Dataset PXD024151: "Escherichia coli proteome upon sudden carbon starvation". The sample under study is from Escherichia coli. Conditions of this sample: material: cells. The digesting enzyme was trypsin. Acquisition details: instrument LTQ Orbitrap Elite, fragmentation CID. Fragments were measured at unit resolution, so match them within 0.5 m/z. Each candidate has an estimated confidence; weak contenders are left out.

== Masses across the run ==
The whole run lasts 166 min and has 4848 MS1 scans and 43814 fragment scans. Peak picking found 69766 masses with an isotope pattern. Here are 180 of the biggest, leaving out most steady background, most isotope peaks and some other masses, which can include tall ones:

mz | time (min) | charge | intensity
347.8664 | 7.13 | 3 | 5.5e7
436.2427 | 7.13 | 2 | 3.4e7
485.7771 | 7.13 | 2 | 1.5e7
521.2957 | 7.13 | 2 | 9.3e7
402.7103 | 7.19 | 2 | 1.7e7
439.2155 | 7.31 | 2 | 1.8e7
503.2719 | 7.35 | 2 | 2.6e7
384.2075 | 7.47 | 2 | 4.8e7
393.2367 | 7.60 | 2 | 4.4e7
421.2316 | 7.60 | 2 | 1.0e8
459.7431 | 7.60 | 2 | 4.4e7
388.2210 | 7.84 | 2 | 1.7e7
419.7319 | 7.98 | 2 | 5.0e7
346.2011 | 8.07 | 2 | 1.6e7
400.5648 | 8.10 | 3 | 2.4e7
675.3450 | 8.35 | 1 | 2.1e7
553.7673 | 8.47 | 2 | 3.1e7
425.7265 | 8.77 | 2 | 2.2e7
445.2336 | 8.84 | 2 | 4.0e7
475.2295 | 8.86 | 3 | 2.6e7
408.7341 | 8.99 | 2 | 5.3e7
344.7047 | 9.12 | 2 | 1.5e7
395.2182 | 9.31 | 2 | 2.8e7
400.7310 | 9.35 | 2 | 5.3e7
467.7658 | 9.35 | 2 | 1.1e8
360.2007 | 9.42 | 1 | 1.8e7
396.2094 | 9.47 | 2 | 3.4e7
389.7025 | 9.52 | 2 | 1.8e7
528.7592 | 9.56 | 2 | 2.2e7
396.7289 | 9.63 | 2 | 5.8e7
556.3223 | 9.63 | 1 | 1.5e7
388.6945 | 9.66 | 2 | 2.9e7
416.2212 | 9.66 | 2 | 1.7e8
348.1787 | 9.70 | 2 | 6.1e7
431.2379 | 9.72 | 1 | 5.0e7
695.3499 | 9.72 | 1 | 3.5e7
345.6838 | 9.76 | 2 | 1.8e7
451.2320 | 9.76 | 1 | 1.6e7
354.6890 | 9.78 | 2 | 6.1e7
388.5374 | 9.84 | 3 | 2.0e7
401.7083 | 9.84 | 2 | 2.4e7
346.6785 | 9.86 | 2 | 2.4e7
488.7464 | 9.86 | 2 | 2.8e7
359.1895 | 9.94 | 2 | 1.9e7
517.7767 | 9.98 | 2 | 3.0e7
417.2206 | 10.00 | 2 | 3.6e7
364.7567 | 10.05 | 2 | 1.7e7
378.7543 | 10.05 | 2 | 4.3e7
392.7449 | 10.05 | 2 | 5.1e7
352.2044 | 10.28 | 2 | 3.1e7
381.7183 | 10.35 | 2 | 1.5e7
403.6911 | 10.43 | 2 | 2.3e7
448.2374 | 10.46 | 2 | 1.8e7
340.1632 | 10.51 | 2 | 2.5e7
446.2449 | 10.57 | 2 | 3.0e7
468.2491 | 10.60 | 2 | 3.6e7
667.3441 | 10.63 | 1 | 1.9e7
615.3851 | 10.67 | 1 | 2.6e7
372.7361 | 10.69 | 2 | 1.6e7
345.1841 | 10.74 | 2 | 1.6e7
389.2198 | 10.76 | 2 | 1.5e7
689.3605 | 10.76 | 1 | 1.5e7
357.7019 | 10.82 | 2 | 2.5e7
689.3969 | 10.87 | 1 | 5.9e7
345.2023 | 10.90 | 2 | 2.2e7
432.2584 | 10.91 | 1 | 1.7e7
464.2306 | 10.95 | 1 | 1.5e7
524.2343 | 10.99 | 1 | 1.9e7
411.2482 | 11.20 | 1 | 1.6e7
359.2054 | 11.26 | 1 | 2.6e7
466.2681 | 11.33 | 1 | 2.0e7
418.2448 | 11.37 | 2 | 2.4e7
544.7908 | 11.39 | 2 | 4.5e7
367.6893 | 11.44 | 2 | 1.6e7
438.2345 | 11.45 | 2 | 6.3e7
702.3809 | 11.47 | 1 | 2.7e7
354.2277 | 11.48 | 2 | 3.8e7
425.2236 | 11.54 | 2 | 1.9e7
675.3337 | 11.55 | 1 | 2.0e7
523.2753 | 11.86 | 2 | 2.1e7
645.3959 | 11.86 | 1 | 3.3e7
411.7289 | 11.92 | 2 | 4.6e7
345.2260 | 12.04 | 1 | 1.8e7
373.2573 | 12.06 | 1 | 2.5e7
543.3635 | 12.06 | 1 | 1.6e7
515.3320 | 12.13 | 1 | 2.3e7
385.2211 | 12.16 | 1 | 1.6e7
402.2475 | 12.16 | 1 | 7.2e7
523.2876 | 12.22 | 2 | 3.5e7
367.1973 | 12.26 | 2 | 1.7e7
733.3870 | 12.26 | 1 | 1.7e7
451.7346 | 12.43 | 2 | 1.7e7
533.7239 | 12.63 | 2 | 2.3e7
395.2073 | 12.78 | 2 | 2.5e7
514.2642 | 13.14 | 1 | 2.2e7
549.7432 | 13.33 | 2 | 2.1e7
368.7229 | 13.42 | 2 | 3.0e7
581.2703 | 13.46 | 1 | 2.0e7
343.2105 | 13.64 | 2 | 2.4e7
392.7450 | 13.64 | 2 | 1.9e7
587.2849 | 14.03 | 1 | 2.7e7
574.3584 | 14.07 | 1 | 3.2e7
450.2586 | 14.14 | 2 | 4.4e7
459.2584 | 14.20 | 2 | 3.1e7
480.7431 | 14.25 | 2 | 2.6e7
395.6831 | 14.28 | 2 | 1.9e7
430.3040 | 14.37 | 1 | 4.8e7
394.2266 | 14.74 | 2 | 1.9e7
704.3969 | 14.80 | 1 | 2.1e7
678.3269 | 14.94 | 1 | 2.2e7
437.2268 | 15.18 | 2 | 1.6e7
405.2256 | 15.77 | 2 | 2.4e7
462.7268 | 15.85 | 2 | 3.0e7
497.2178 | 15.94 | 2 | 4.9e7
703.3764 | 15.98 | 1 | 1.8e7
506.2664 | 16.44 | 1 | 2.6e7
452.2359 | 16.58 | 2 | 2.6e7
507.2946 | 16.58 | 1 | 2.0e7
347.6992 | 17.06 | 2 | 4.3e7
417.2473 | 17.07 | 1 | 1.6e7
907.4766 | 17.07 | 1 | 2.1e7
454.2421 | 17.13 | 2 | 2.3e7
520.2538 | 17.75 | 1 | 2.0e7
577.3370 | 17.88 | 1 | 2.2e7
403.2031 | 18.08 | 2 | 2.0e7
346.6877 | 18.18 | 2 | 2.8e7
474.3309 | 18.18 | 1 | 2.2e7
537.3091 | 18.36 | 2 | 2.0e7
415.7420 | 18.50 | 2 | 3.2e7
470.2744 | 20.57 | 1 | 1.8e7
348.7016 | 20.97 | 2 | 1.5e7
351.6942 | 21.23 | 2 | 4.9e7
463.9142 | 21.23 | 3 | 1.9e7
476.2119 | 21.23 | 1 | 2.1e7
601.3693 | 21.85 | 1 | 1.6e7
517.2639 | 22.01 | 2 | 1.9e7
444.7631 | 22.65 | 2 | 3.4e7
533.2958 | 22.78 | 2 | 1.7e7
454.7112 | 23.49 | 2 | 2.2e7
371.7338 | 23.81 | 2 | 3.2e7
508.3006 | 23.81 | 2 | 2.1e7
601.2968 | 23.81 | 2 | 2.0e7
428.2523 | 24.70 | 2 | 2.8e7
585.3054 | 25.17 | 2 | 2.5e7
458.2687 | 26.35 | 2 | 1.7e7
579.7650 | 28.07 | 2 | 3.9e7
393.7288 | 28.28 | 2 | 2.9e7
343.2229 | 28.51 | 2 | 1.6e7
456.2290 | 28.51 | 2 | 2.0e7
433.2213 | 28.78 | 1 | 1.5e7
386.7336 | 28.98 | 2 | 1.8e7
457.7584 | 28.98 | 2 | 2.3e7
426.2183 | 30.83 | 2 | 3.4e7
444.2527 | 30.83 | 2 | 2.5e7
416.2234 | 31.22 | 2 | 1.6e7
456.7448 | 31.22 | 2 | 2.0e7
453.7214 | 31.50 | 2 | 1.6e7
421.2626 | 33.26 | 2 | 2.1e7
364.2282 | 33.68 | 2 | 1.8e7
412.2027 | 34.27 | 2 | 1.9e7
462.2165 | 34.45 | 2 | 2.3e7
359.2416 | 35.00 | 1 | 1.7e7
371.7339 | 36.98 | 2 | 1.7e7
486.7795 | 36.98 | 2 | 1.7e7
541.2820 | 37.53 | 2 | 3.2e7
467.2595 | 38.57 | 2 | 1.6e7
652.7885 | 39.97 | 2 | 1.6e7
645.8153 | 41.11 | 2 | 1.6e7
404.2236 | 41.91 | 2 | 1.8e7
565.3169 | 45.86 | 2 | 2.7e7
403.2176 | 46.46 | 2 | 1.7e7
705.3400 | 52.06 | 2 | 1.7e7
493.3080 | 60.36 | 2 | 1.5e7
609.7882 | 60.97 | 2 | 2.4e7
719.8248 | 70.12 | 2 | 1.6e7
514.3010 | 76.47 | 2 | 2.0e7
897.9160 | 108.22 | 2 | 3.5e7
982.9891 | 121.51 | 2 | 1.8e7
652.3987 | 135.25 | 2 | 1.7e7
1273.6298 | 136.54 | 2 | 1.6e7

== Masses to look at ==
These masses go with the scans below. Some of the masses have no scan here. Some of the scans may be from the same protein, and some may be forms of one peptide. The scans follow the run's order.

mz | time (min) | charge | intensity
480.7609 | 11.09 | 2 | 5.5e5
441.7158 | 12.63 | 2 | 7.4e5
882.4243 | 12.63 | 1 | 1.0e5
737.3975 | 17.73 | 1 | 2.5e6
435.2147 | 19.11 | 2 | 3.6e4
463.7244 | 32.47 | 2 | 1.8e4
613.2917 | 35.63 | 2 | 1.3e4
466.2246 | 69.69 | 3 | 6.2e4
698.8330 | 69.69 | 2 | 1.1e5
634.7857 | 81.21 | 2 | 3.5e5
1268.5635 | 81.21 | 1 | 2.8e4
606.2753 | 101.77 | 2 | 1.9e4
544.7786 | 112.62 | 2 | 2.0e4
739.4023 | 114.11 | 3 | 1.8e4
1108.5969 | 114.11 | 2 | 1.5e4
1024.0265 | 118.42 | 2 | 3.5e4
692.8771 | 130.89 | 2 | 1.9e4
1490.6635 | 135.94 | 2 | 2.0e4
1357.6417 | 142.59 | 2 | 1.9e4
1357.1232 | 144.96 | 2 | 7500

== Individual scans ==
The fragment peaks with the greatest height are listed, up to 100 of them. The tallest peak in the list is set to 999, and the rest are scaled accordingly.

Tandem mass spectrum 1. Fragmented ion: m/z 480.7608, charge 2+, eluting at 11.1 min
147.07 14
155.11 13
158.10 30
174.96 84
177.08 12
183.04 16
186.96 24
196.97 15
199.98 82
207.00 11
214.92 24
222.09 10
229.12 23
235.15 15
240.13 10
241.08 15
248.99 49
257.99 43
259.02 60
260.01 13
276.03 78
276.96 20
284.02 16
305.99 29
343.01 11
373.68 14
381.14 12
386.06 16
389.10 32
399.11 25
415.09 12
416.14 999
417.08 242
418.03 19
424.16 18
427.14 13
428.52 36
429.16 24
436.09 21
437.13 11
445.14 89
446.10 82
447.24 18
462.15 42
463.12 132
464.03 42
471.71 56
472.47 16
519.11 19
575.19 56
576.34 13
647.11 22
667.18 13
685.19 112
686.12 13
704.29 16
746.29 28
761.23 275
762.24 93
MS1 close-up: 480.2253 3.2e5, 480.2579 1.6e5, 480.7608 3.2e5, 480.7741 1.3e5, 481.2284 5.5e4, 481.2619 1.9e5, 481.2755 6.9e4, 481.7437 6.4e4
Candidate sequences:
* AKGEEGLTR | high, 99%
Protein: Uncharacterized protein YniB (yniB, P76208)
Marked peaks:
- 174.96: y1
- 199.98: b2
- 229.12: a3
- 259.02: y2-NH3
- 276.03: y2
- 389.10: y3
- 429.16: y4-NH3
- 445.14: y8++
- 446.10: y4
- 447.24: y4 13C
- 471.71: precursor-H2O++
- 575.19: y5
- 576.34: y5 13C
- 685.19: b7
- 761.23: y7
- 762.24: y7 13C

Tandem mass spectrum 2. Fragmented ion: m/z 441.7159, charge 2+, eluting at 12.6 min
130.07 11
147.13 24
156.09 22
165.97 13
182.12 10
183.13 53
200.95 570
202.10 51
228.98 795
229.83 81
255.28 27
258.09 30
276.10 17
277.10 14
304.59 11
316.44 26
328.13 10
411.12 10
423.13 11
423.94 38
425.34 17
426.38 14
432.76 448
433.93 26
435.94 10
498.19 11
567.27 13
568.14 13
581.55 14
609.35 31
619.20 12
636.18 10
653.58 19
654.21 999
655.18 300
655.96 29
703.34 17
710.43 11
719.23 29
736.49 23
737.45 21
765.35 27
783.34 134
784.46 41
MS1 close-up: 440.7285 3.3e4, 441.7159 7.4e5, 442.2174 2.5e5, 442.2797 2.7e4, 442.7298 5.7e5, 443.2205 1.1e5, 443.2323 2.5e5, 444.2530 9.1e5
Candidate sequences:
* VESQYEK | high, 99%
Protein: Uncharacterized protein YahO (yahO, P75694)
Marked peaks:
- 147.13: y1
- 200.95: a2
- 228.98: b2
- 258.09: y2-H2O
- 432.76: precursor-H2O++
- 654.21: y5
- 655.18: y5 13C
- 719.23: b6-NH3
- 736.49: b6
- 765.35: y6-H2O
- 783.34: y6
- 784.46: y6 13C

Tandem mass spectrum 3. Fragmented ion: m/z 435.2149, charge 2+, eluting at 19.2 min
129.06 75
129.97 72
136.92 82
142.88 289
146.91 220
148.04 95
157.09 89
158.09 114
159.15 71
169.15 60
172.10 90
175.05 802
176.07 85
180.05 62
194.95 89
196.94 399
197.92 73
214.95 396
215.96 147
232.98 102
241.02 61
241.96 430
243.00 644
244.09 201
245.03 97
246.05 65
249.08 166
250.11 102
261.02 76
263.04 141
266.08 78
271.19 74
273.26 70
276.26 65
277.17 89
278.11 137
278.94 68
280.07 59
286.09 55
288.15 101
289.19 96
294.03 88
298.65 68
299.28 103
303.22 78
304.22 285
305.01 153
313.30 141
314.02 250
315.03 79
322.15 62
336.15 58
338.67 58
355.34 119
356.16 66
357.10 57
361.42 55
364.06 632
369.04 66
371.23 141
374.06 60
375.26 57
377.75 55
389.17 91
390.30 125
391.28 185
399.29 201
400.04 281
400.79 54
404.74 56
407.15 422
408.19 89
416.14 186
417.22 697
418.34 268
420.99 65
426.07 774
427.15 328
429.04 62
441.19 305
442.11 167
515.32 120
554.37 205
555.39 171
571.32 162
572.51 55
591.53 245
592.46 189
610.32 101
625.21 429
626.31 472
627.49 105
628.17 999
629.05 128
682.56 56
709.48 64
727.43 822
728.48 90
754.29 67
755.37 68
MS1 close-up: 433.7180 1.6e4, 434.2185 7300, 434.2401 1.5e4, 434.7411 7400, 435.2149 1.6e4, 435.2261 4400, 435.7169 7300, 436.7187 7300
Candidate sequences:
* AAVGTC(cam)YK | fairly high, 90%
Protein: tRNA 2-selenouridine synthase (selU, P33667)
Marked peaks:
- 142.88: b2
- 146.91: y1
- 241.96: b3
- 364.06: y6++
- 400.04: b5
- 426.07: precursor-H2O++
- 628.17: y5
- 629.05: y5 13C

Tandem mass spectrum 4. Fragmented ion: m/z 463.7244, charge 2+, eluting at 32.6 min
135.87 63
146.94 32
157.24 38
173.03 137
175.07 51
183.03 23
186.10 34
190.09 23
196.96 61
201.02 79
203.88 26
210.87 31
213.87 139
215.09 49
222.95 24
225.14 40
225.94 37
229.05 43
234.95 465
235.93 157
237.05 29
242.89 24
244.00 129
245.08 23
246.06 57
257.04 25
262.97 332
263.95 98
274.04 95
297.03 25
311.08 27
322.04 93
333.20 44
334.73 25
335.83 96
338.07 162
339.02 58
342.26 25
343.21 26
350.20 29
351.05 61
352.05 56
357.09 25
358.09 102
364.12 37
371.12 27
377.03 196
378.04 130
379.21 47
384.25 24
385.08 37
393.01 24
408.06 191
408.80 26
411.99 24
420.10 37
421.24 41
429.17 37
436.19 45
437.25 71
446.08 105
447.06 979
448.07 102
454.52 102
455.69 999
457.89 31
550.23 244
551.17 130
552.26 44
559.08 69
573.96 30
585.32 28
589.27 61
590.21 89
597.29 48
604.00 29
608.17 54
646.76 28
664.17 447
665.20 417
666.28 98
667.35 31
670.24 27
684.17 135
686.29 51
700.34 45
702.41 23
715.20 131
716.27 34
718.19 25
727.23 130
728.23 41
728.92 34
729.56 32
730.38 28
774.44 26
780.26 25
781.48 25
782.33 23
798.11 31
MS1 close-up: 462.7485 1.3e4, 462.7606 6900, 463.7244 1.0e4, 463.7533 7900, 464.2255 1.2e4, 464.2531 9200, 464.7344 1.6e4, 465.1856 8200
Candidate sequences:
* YVNPDYR | medium, 65%
Protein: o-succinylbenzoate synthase (menC, P29208), if the peptide is right
Marked peaks:
- 175.07: y1
- 234.95: a2
- 262.97: b2
- 338.07: y2
- 377.03: b3
- 446.08: a4
- 454.52: precursor-H2O++
- 455.69: precursor-NH3++
- 550.23: y4
- 664.17: y5

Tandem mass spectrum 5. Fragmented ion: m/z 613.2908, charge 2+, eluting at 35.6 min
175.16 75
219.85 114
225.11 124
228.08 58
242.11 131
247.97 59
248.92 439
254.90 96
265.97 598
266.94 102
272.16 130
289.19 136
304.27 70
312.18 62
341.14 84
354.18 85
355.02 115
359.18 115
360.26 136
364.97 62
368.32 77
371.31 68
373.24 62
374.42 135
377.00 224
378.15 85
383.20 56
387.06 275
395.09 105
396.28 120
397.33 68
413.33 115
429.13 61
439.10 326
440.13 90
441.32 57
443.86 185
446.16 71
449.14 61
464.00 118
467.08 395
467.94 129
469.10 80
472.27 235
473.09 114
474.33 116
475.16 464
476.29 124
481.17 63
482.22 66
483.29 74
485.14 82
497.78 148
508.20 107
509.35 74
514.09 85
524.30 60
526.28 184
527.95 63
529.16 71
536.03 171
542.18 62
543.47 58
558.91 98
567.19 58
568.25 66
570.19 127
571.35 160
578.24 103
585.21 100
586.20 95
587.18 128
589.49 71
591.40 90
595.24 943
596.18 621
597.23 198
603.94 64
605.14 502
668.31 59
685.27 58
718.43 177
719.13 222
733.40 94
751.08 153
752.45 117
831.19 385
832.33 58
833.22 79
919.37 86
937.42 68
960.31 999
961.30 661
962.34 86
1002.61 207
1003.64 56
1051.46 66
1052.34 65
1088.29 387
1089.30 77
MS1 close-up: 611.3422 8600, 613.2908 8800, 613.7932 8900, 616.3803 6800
Candidate sequences:
* HQEINEWNR | high, 99%
Protein: Mechanosensing system component YbdG (ybdG, P0AAT4)
Marked peaks:
- 175.16: y1
- 247.97: b2-H2O
- 248.92: b2-NH3
- 265.97: b2
- 289.19: y2
- 377.00: b3-H2O
- 395.09: b3
- 475.16: y3
- 476.29: y3 13C
- 508.20: b4
- 751.08: b6
- 831.19: y6
- 832.33: y6 13C
- 919.37: b7-H2O
- 937.42: b7
- 960.31: y7
- 961.30: y7 13C
- 1051.46: b8
- 1088.29: y8
- 1089.30: y8 13C

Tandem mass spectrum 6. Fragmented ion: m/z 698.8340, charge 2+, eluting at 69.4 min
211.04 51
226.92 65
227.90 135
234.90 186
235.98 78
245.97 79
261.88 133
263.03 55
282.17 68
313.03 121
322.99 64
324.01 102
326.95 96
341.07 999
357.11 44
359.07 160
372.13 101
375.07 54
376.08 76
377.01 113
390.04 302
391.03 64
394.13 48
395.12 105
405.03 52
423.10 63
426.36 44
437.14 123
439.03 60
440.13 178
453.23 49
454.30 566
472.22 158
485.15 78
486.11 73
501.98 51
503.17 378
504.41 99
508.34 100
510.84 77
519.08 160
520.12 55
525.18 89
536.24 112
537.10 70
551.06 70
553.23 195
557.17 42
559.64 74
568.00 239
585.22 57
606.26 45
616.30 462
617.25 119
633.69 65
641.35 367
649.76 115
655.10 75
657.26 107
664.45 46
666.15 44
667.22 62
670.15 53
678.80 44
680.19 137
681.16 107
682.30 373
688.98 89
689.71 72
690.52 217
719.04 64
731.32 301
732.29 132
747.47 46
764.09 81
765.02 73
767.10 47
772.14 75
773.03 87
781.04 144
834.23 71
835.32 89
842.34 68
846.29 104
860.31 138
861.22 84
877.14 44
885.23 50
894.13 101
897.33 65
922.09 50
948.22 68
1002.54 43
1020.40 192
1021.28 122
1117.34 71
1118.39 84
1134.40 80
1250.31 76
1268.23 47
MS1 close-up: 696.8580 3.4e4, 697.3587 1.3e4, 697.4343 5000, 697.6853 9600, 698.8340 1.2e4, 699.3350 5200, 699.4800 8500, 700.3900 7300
Candidate sequences:
* DFNC(cam)EDIISRK | high, 99%
Protein: 3-oxoacyl-[acyl-carrier-protein] synthase 2 (fabF, P0AAI7)
Marked peaks:
- 234.90: a2
- 359.07: b3-H2O
- 372.13: y3-H2O
- 377.01: b3
- 390.04: y3
- 391.03: y3 13C
- 485.15: y4-H2O
- 503.17: y4
- 519.08: b4-H2O
- 616.30: y5
- 617.25: y5 13C
- 641.35: y10++
- 666.15: b5
- 689.71: precursor-H2O++
- 731.32: y6
- 732.29: y6 13C
- 764.09: b6-NH3
- 781.04: b6
- 842.34: y7-H2O
- 860.31: y7
- 861.22: y7 13C
- 877.14: b7-NH3
- 894.13: b7
- 1020.40: y8
- 1021.28: y8 13C
- 1117.34: y9-NH3
- 1134.40: y9
- 1250.31: b10

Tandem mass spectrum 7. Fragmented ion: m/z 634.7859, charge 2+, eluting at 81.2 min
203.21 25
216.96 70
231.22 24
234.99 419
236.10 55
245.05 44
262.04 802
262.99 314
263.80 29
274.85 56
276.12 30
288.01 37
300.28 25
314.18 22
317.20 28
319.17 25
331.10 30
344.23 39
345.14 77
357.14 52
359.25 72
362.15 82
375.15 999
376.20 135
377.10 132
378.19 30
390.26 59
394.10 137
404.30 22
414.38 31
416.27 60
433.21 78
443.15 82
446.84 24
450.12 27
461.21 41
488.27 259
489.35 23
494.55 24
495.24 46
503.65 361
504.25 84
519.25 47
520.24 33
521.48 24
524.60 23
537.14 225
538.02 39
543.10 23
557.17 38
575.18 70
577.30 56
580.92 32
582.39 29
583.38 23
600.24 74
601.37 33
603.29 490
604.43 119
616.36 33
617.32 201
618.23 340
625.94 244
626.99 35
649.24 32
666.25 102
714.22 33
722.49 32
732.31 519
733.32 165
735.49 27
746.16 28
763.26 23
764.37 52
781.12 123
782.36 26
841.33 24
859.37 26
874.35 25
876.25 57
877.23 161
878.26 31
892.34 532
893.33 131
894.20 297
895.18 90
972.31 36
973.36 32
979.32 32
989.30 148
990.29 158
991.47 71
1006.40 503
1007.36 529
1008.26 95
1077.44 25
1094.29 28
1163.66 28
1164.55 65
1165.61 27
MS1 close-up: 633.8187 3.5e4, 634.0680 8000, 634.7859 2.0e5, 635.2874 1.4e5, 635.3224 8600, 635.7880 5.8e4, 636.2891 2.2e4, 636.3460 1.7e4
Relative to scan 6, this peptide measures about 128.10 Da lighter. Shared peaks include that scan's b3, b5, b6 and b7. Shifted by that mass: scan 6's y3 to 262.04 (y2 here), y4 to 375.15 (y3 here), y5 to 488.27 (y4 here), y6 to 603.29 (y5 here), y7 to 732.31 (y6 here).
Candidate sequences:
* DFNC(cam)EDIISR | high, 99%
Protein: 3-oxoacyl-[acyl-carrier-protein] synthase 2 (fabF, P0AAI7)
Marked peaks:
- 234.99: a2
- 262.04: y2
- 357.14: y3-H2O
- 375.15: y3
- 376.20: y3 13C
- 377.10: b3
- 378.19: b3 13C
- 488.27: y4
- 489.35: y4 13C
- 503.65: y8++
- 537.14: b4
- 538.02: b4 13C
- 603.29: y5
- 604.43: y5 13C
- 625.94: precursor-H2O++
- 666.25: b5
- 732.31: y6
- 733.32: y6 13C
- 763.26: b6-H2O
- 781.12: b6
- 874.35: y7-H2O
- 876.25: b7-H2O
- 877.23: b7-NH3
- 878.26: b7-NH3 13C
- 892.34: y7
- 893.33: y7 13C
- 894.20: b7
- 895.18: b7 13C
- 979.32: a8
- 989.30: b8-H2O
- 990.29: b8-NH3
- 991.47: b8-NH3 13C
- 1006.40: y8
- 1007.36: b8
- 1008.26: b8 13C
- 1077.44: b9-NH3
- 1094.29: b9

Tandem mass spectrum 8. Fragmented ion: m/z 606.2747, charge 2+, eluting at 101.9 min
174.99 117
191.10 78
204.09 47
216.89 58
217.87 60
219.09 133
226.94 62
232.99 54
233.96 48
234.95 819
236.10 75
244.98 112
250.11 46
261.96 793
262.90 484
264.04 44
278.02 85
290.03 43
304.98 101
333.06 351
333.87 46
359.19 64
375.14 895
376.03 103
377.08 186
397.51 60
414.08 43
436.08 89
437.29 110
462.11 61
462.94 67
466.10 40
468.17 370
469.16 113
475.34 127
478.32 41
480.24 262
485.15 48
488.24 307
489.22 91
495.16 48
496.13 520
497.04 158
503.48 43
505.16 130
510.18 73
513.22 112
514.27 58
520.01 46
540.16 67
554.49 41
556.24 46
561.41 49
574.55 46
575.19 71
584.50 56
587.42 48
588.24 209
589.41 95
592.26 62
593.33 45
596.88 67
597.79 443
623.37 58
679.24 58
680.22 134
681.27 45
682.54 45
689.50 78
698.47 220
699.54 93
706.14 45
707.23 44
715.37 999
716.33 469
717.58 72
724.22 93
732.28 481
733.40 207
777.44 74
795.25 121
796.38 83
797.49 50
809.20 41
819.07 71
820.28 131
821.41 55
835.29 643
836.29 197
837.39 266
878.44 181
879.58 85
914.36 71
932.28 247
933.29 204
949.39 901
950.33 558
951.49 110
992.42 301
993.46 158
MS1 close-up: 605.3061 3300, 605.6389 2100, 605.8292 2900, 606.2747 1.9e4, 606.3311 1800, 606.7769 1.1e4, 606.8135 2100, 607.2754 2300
Compared with scan 7, the neutral mass is about 57.02 Da lighter. Shared peaks include scan 7's b3, y2, y3, y4 and y6. Shifted by that mass, divided by the ion's charge: that scan's b6 to 724.22, y7 to 835.29, y8 to 949.39, y8++ to 475.34.
Candidate sequences:
* DFNCEDIISR | high, 99%
Protein: 3-oxoacyl-[acyl-carrier-protein] synthase 2 (fabF, P0AAI7)
Marked peaks:
- 174.99: y1
- 234.95: a2
- 244.98: b2-H2O
- 261.96: y2
- 375.14: y3
- 376.03: y3 13C
- 377.08: b3
- 462.11: b4-H2O
- 475.34: y8++
- 488.24: y4
- 489.22: y4 13C
- 706.14: b6-H2O
- 724.22: b6
- 732.28: y6
- 733.40: y6 13C
- 809.20: a7
- 820.28: b7-NH3
- 821.41: b7-NH3 13C
- 835.29: y7
- 836.29: y7 13C
- 932.28: b8-H2O
- 949.39: y8

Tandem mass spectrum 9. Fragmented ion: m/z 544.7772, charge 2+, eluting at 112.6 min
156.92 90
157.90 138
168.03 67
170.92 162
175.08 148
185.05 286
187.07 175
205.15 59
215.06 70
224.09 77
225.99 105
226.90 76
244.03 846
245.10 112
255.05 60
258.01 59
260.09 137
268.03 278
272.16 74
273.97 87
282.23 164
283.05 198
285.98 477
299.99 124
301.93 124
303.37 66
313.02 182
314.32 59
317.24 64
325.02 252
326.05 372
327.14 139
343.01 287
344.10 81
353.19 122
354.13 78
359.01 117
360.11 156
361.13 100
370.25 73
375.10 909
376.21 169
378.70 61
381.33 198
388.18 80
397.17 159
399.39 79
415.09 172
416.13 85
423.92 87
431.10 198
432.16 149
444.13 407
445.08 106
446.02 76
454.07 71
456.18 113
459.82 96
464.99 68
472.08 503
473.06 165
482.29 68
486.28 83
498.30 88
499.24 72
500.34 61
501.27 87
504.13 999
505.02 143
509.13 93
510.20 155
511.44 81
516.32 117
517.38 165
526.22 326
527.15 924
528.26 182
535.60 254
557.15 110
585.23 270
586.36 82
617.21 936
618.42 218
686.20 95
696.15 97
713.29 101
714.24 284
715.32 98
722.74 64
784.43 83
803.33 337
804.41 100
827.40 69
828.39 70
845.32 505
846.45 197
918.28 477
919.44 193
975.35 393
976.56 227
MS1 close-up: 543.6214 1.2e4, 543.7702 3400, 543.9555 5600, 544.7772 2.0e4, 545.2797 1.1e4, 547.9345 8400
Candidate sequences:
* LGDWLEMPK | high, 99%
Protein: Mechanosensing system component YbdG (ybdG, P0AAT4)
Marked peaks:
- 170.92: b2
- 244.03: y2
- 258.01: a3
- 268.03: b3-H2O
- 285.98: b3
- 375.10: y3
- 376.21: y3 13C
- 454.07: b4-H2O
- 459.82: y7++
- 472.08: b4
- 473.06: b4 13C
- 504.13: y4
- 505.02: y4 13C
- 535.60: precursor-H2O++
- 585.23: b5
- 586.36: b5 13C
- 617.21: y5
- 714.24: b6
- 715.32: b6 13C
- 803.33: y6
- 804.41: y6 13C
- 827.40: b7-H2O
- 845.32: b7
- 846.45: b7 13C
- 918.28: y7
- 919.44: y7 13C
- 975.35: y8

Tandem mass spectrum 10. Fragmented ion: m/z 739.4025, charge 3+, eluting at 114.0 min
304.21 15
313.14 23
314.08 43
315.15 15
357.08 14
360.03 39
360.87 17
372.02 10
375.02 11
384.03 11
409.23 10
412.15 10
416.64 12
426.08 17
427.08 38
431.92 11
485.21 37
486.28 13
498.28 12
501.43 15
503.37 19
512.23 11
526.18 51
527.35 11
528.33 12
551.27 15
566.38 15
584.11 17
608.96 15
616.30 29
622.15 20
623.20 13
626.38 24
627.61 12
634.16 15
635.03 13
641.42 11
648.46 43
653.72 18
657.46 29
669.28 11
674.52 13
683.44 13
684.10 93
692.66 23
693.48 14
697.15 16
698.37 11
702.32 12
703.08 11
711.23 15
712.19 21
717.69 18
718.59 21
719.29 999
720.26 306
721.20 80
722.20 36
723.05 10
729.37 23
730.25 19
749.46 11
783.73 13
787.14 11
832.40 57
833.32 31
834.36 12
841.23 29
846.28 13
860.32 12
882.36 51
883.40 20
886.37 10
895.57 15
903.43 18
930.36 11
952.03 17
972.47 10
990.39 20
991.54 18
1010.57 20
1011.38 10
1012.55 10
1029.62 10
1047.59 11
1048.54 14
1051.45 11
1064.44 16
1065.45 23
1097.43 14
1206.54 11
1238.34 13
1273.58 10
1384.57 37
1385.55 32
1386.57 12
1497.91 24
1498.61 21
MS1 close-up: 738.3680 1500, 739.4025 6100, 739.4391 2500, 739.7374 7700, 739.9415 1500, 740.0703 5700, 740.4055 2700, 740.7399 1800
Candidate sequences:
* DVVLVDAGLKSESAIPAEQFK | high, 99%
Protein: Small ribosomal subunit protein bS1 (rpsA, P0AG69)
Marked peaks:
- 314.08: b3
- 360.03: y6++
- 427.08: b4
- 526.18: b5
- 527.35: b5 13C
- 657.46: b13++
- 684.10: b14-H2O++ or b14-NH3++
- 692.66: b14++
- 712.19: b7
- 719.29: y6
- 720.26: y6 13C
- 832.40: y7
- 882.36: b9
- 883.40: b9 13C
- 990.39: y9
- 1010.57: b10
- 1011.38: b10 13C
- 1384.57: b14
- 1385.55: b14 13C
- 1497.91: b15

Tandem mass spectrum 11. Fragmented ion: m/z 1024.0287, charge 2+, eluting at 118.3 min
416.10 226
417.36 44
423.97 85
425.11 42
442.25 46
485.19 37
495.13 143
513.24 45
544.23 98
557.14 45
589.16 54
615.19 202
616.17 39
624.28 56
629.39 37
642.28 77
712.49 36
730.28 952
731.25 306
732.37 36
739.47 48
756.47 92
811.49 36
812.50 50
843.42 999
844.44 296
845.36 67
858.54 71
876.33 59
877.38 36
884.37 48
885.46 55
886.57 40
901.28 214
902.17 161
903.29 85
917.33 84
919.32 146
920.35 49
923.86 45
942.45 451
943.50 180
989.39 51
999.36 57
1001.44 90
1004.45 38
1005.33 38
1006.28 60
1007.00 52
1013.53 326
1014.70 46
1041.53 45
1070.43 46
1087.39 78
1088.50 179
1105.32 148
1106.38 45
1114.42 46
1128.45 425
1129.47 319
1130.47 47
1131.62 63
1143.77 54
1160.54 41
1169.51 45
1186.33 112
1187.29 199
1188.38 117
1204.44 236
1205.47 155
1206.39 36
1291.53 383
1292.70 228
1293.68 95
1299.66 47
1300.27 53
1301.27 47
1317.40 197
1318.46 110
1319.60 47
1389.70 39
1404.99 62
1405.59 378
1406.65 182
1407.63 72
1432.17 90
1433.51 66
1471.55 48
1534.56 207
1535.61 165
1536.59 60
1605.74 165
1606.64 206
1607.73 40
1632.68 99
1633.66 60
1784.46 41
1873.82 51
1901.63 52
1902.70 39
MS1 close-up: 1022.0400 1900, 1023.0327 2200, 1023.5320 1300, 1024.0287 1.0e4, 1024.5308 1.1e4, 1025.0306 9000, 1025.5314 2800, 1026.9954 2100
Candidate sequences:
* EALQAENYDAVIDAQGLVK | high, 99%
Protein: Lipopolysaccharide heptosyltransferase 1 (waaC, P24173)
Marked peaks:
- 416.10: y4
- 423.97: b4-H2O
- 442.25: b4
- 485.19: a5
- 495.13: b5-H2O
- 513.24: b5
- 544.23: y5
- 615.19: y6
- 616.17: y6 13C
- 624.28: b6-H2O
- 642.28: b6
- 730.28: y7
- 731.25: y7 13C
- 756.47: b7
- 843.42: y8
- 844.44: y8 13C
- 901.28: b8-H2O
- 919.32: b8
- 920.35: b8 13C
- 923.86: y17++
- 942.45: y9
- 943.50: y9 13C
- 1006.28: a9
- 1013.53: y10
- 1014.70: y10 13C
- 1087.39: b10-H2O
- 1105.32: b10
- 1106.38: b10 13C
- 1128.45: y11
- 1129.47: y11 13C
- 1186.33: b11-H2O
- 1187.29: b11-NH3
- 1188.38: b11-NH3 13C
- 1204.44: b11
- 1205.47: b11 13C
- 1291.53: y12
- 1292.70: y12 13C
- 1317.40: b12
- 1318.46: b12 13C
- 1405.59: y13
- 1406.65: y13 13C
- 1534.56: y14
- 1535.61: y14 13C
- 1605.74: y15
- 1606.64: y15 13C

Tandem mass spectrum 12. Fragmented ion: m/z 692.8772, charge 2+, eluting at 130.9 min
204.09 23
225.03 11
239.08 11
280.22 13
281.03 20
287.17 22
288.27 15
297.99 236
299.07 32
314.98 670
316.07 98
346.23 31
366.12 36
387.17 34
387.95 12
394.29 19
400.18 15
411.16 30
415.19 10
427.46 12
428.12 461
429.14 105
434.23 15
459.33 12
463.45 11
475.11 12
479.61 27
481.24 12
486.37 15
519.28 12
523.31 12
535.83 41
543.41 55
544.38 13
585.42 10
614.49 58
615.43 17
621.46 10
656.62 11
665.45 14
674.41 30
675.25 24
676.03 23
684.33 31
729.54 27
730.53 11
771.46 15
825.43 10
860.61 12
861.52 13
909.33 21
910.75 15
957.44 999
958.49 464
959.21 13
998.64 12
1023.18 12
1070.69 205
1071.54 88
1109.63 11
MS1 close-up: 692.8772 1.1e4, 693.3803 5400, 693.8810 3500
Candidate sequences:
* WQIPMDAGVVLR | high, 99%
Protein: o-succinylbenzoate synthase (menC, P29208)
Marked peaks:
- 287.17: a2
- 297.99: b2-NH3
- 314.98: b2
- 387.17: y3
- 411.16: b3-NH3
- 428.12: b3
- 429.14: b3 13C
- 535.83: y10++
- 543.41: y5
- 544.38: y5 13C
- 614.49: y6
- 615.43: y6 13C
- 729.54: y7
- 730.53: y7 13C
- 957.44: y9
- 958.49: y9 13C
- 1070.69: y10
- 1071.54: y10 13C

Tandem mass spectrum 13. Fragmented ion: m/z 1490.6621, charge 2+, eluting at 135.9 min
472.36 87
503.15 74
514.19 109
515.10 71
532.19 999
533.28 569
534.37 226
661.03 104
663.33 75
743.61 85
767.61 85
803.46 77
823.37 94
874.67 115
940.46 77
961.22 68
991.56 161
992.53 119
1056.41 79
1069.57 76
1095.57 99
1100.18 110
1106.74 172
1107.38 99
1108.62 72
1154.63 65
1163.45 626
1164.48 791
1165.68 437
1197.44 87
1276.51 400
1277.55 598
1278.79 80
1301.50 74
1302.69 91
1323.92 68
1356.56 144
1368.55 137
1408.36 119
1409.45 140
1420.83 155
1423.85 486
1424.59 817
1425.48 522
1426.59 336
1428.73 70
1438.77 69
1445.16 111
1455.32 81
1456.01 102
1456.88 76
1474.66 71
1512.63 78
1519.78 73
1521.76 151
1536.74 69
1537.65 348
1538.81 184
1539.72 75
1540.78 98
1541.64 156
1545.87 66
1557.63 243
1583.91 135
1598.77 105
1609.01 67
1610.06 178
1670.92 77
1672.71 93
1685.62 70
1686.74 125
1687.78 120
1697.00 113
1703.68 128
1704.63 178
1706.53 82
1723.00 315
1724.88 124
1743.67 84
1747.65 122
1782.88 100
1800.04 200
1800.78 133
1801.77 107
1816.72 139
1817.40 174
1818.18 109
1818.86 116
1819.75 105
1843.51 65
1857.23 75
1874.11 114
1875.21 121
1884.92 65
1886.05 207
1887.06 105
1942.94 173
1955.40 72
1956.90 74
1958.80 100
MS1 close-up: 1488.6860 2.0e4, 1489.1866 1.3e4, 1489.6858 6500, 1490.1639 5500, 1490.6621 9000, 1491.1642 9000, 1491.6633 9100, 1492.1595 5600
Candidate sequences:
* SC(cam)DMTQVSADYN(deam)ALFIGDEC(cam)AVPPYR | low, 50%
* SC(cam)DMTQVSADYNALFIGDEC(cam)AVPPYR at M+1 | very low, 30%
* SC(cam)DMTQ(deam)VSADYNALFIGDEC(cam)AVPPYR | very low, 10%
The extra dalton could be deamidation or an isotope peak.
Protein: Chaperone protein YcdY (ycdY, P75915)
Marked peaks for the leading candidate:
- 514.19: y4-H2O
- 532.19: y4
- 991.56: y8
- 992.53: y8 13C
- 1095.57: b10
- 1106.74: y9
- 1163.45: y10
- 1276.51: y11
- 1356.56: b12-NH3
- 1423.85: y12
- 1519.78: y13-NH3
- 1536.74: y13
- 1557.63: b14
- 1686.74: b15-H2O
- 1687.78: b15-H2O 13C
- 1704.63: b15
- 1723.00: y15
- 1800.78: b16-NH3
- 1801.77: b16-NH3 13C
- 1886.05: y16
- 1887.06: y16 13C

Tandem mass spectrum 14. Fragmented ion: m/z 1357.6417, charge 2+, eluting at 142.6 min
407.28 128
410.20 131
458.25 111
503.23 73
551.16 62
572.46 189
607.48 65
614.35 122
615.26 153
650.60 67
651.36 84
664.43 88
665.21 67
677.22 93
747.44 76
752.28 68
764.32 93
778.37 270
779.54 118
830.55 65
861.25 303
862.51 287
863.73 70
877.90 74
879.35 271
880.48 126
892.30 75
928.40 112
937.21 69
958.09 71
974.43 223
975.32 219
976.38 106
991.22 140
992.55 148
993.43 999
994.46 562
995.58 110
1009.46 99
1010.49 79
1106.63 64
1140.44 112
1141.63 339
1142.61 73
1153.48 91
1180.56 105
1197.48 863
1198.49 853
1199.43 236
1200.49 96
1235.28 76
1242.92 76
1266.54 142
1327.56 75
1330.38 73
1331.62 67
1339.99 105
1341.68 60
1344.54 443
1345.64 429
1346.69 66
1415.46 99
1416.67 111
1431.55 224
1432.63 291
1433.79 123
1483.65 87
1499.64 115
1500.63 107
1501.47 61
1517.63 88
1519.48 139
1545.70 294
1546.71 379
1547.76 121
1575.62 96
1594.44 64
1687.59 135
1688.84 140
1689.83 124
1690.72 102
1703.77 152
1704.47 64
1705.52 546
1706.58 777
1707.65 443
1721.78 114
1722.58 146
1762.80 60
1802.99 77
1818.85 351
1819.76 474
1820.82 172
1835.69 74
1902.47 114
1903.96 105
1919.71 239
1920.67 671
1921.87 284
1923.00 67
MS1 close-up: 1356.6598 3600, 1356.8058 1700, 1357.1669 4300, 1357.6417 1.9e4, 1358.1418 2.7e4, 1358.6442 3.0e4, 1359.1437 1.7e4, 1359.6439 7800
Candidate sequences:
* QVSGMEYTLC(cam)NSFGFGGTNGSLIFK | high, 99%
Protein: 3-oxoacyl-[acyl-carrier-protein] synthase 2 (fabF, P0AAI7)
Marked peaks:
- 407.28: y3
- 615.26: b6-NH3
- 778.37: y7
- 779.54: y7 13C
- 879.35: y8
- 880.48: y8 13C
- 991.22: b9-H2O
- 993.43: y10
- 994.46: y10 13C
- 1009.46: b9
- 1010.49: b9 13C
- 1106.63: y20++
- 1140.44: y11
- 1197.48: y12
- 1327.56: y13-NH3
- 1344.54: y13
- 1345.64: y13 13C
- 1431.55: y14
- 1517.63: b13
- 1545.70: y15
- 1704.47: b15-NH3
- 1705.52: y16
- 1818.85: y17
- 1819.76: y17 13C
- 1835.69: b17
- 1919.71: y18

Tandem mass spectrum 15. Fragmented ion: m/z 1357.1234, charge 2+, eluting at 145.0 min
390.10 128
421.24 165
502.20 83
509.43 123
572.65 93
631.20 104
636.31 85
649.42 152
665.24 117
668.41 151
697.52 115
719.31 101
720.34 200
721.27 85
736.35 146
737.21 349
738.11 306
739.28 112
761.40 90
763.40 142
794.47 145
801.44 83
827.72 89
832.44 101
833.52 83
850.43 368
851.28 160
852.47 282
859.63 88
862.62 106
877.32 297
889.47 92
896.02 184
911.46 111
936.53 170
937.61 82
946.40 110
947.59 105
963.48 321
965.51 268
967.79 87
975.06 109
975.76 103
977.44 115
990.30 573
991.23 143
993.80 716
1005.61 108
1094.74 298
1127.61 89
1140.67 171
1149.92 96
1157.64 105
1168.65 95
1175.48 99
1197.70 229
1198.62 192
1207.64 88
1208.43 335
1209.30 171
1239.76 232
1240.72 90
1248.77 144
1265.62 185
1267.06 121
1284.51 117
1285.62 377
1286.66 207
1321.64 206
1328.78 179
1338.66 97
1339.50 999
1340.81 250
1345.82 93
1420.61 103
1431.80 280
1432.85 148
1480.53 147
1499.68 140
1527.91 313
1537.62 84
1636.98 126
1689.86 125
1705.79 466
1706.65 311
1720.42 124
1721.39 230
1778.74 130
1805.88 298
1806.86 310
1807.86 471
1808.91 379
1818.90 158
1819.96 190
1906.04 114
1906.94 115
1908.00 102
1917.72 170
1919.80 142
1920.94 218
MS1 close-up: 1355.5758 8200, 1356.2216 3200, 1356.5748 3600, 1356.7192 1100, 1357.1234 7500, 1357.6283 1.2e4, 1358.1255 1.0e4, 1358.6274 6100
Against scan 14, the neutral mass is about 1.04 Da lighter. The peaks in common include scan 14's y10, y11, y12, y14, y16, y17 and y18.
Candidate sequences:
* (pyro)-QVSGM(ox)EYTLC(cam)NSFGFGGTNGSLIFK | high, 99%
Protein: 3-oxoacyl-[acyl-carrier-protein] synthase 2 (fabF, P0AAI7)
Marked peaks:
- 502.20: b5
- 631.20: b6
- 761.40: y7-NH3
- 794.47: b7
- 877.32: b8-H2O
- 936.53: y9
- 937.61: y9 13C
- 990.30: b9-H2O
- 991.23: b9-H2O 13C
- 993.80: y10
- 1140.67: y11
- 1168.65: b10
- 1197.70: y12
- 1198.62: y12 13C
- 1208.43: y22++
- 1265.62: b11-NH3
- 1431.80: y14
- 1432.85: y14 13C
- 1499.68: b13-NH3
- 1705.79: y16
- 1706.65: y16 13C
- 1818.90: y17
- 1819.96: y17 13C
- 1919.80: y18

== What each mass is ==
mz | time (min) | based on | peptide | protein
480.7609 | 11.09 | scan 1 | AKGEEGLTR | yniB
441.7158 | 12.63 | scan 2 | VESQYEK | yahO
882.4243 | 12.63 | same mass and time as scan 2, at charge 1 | VESQYEK | yahO
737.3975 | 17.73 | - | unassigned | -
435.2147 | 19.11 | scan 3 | AAVGTC(cam)YK | selU
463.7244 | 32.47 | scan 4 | YVNPDYR (uncertain) | menC, if the peptide is right
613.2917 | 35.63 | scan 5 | HQEINEWNR | ybdG
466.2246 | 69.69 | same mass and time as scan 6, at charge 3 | DFNC(cam)EDIISRK | fabF
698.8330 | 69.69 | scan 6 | DFNC(cam)EDIISRK | fabF
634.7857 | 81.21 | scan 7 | DFNC(cam)EDIISR | fabF
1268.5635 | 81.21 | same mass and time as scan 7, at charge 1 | DFNC(cam)EDIISR | fabF
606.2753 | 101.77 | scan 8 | DFNCEDIISR | fabF
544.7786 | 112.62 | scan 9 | LGDWLEMPK | ybdG
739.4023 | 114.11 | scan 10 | DVVLVDAGLKSESAIPAEQFK | rpsA
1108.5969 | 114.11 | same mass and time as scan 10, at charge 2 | DVVLVDAGLKSESAIPAEQFK | rpsA
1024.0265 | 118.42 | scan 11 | EALQAENYDAVIDAQGLVK | waaC
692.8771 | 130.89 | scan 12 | WQIPMDAGVVLR | menC
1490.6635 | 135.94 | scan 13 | SC(cam)DMTQVSADYN(deam)ALFIGDEC(cam)AVPPYR (uncertain) | ycdY
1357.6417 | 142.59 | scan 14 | QVSGMEYTLC(cam)NSFGFGGTNGSLIFK | fabF
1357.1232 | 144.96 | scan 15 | (pyro)-QVSGM(ox)EYTLC(cam)NSFGFGGTNGSLIFK | fabF

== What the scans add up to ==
- Scans 5 and 9: 2 peptides of Mechanosensing system component YbdG (ybdG, P0AAT4). These scans cover residues 204-212 and 299-307 of its 415 residues.
- Scans 6, 7, 8, 14 and 15: 3 peptides of 3-oxoacyl-[acyl-carrier-protein] synthase 2 (fabF, P0AAI7). These scans cover residues 56-66 and 387-411 of its 413 residues.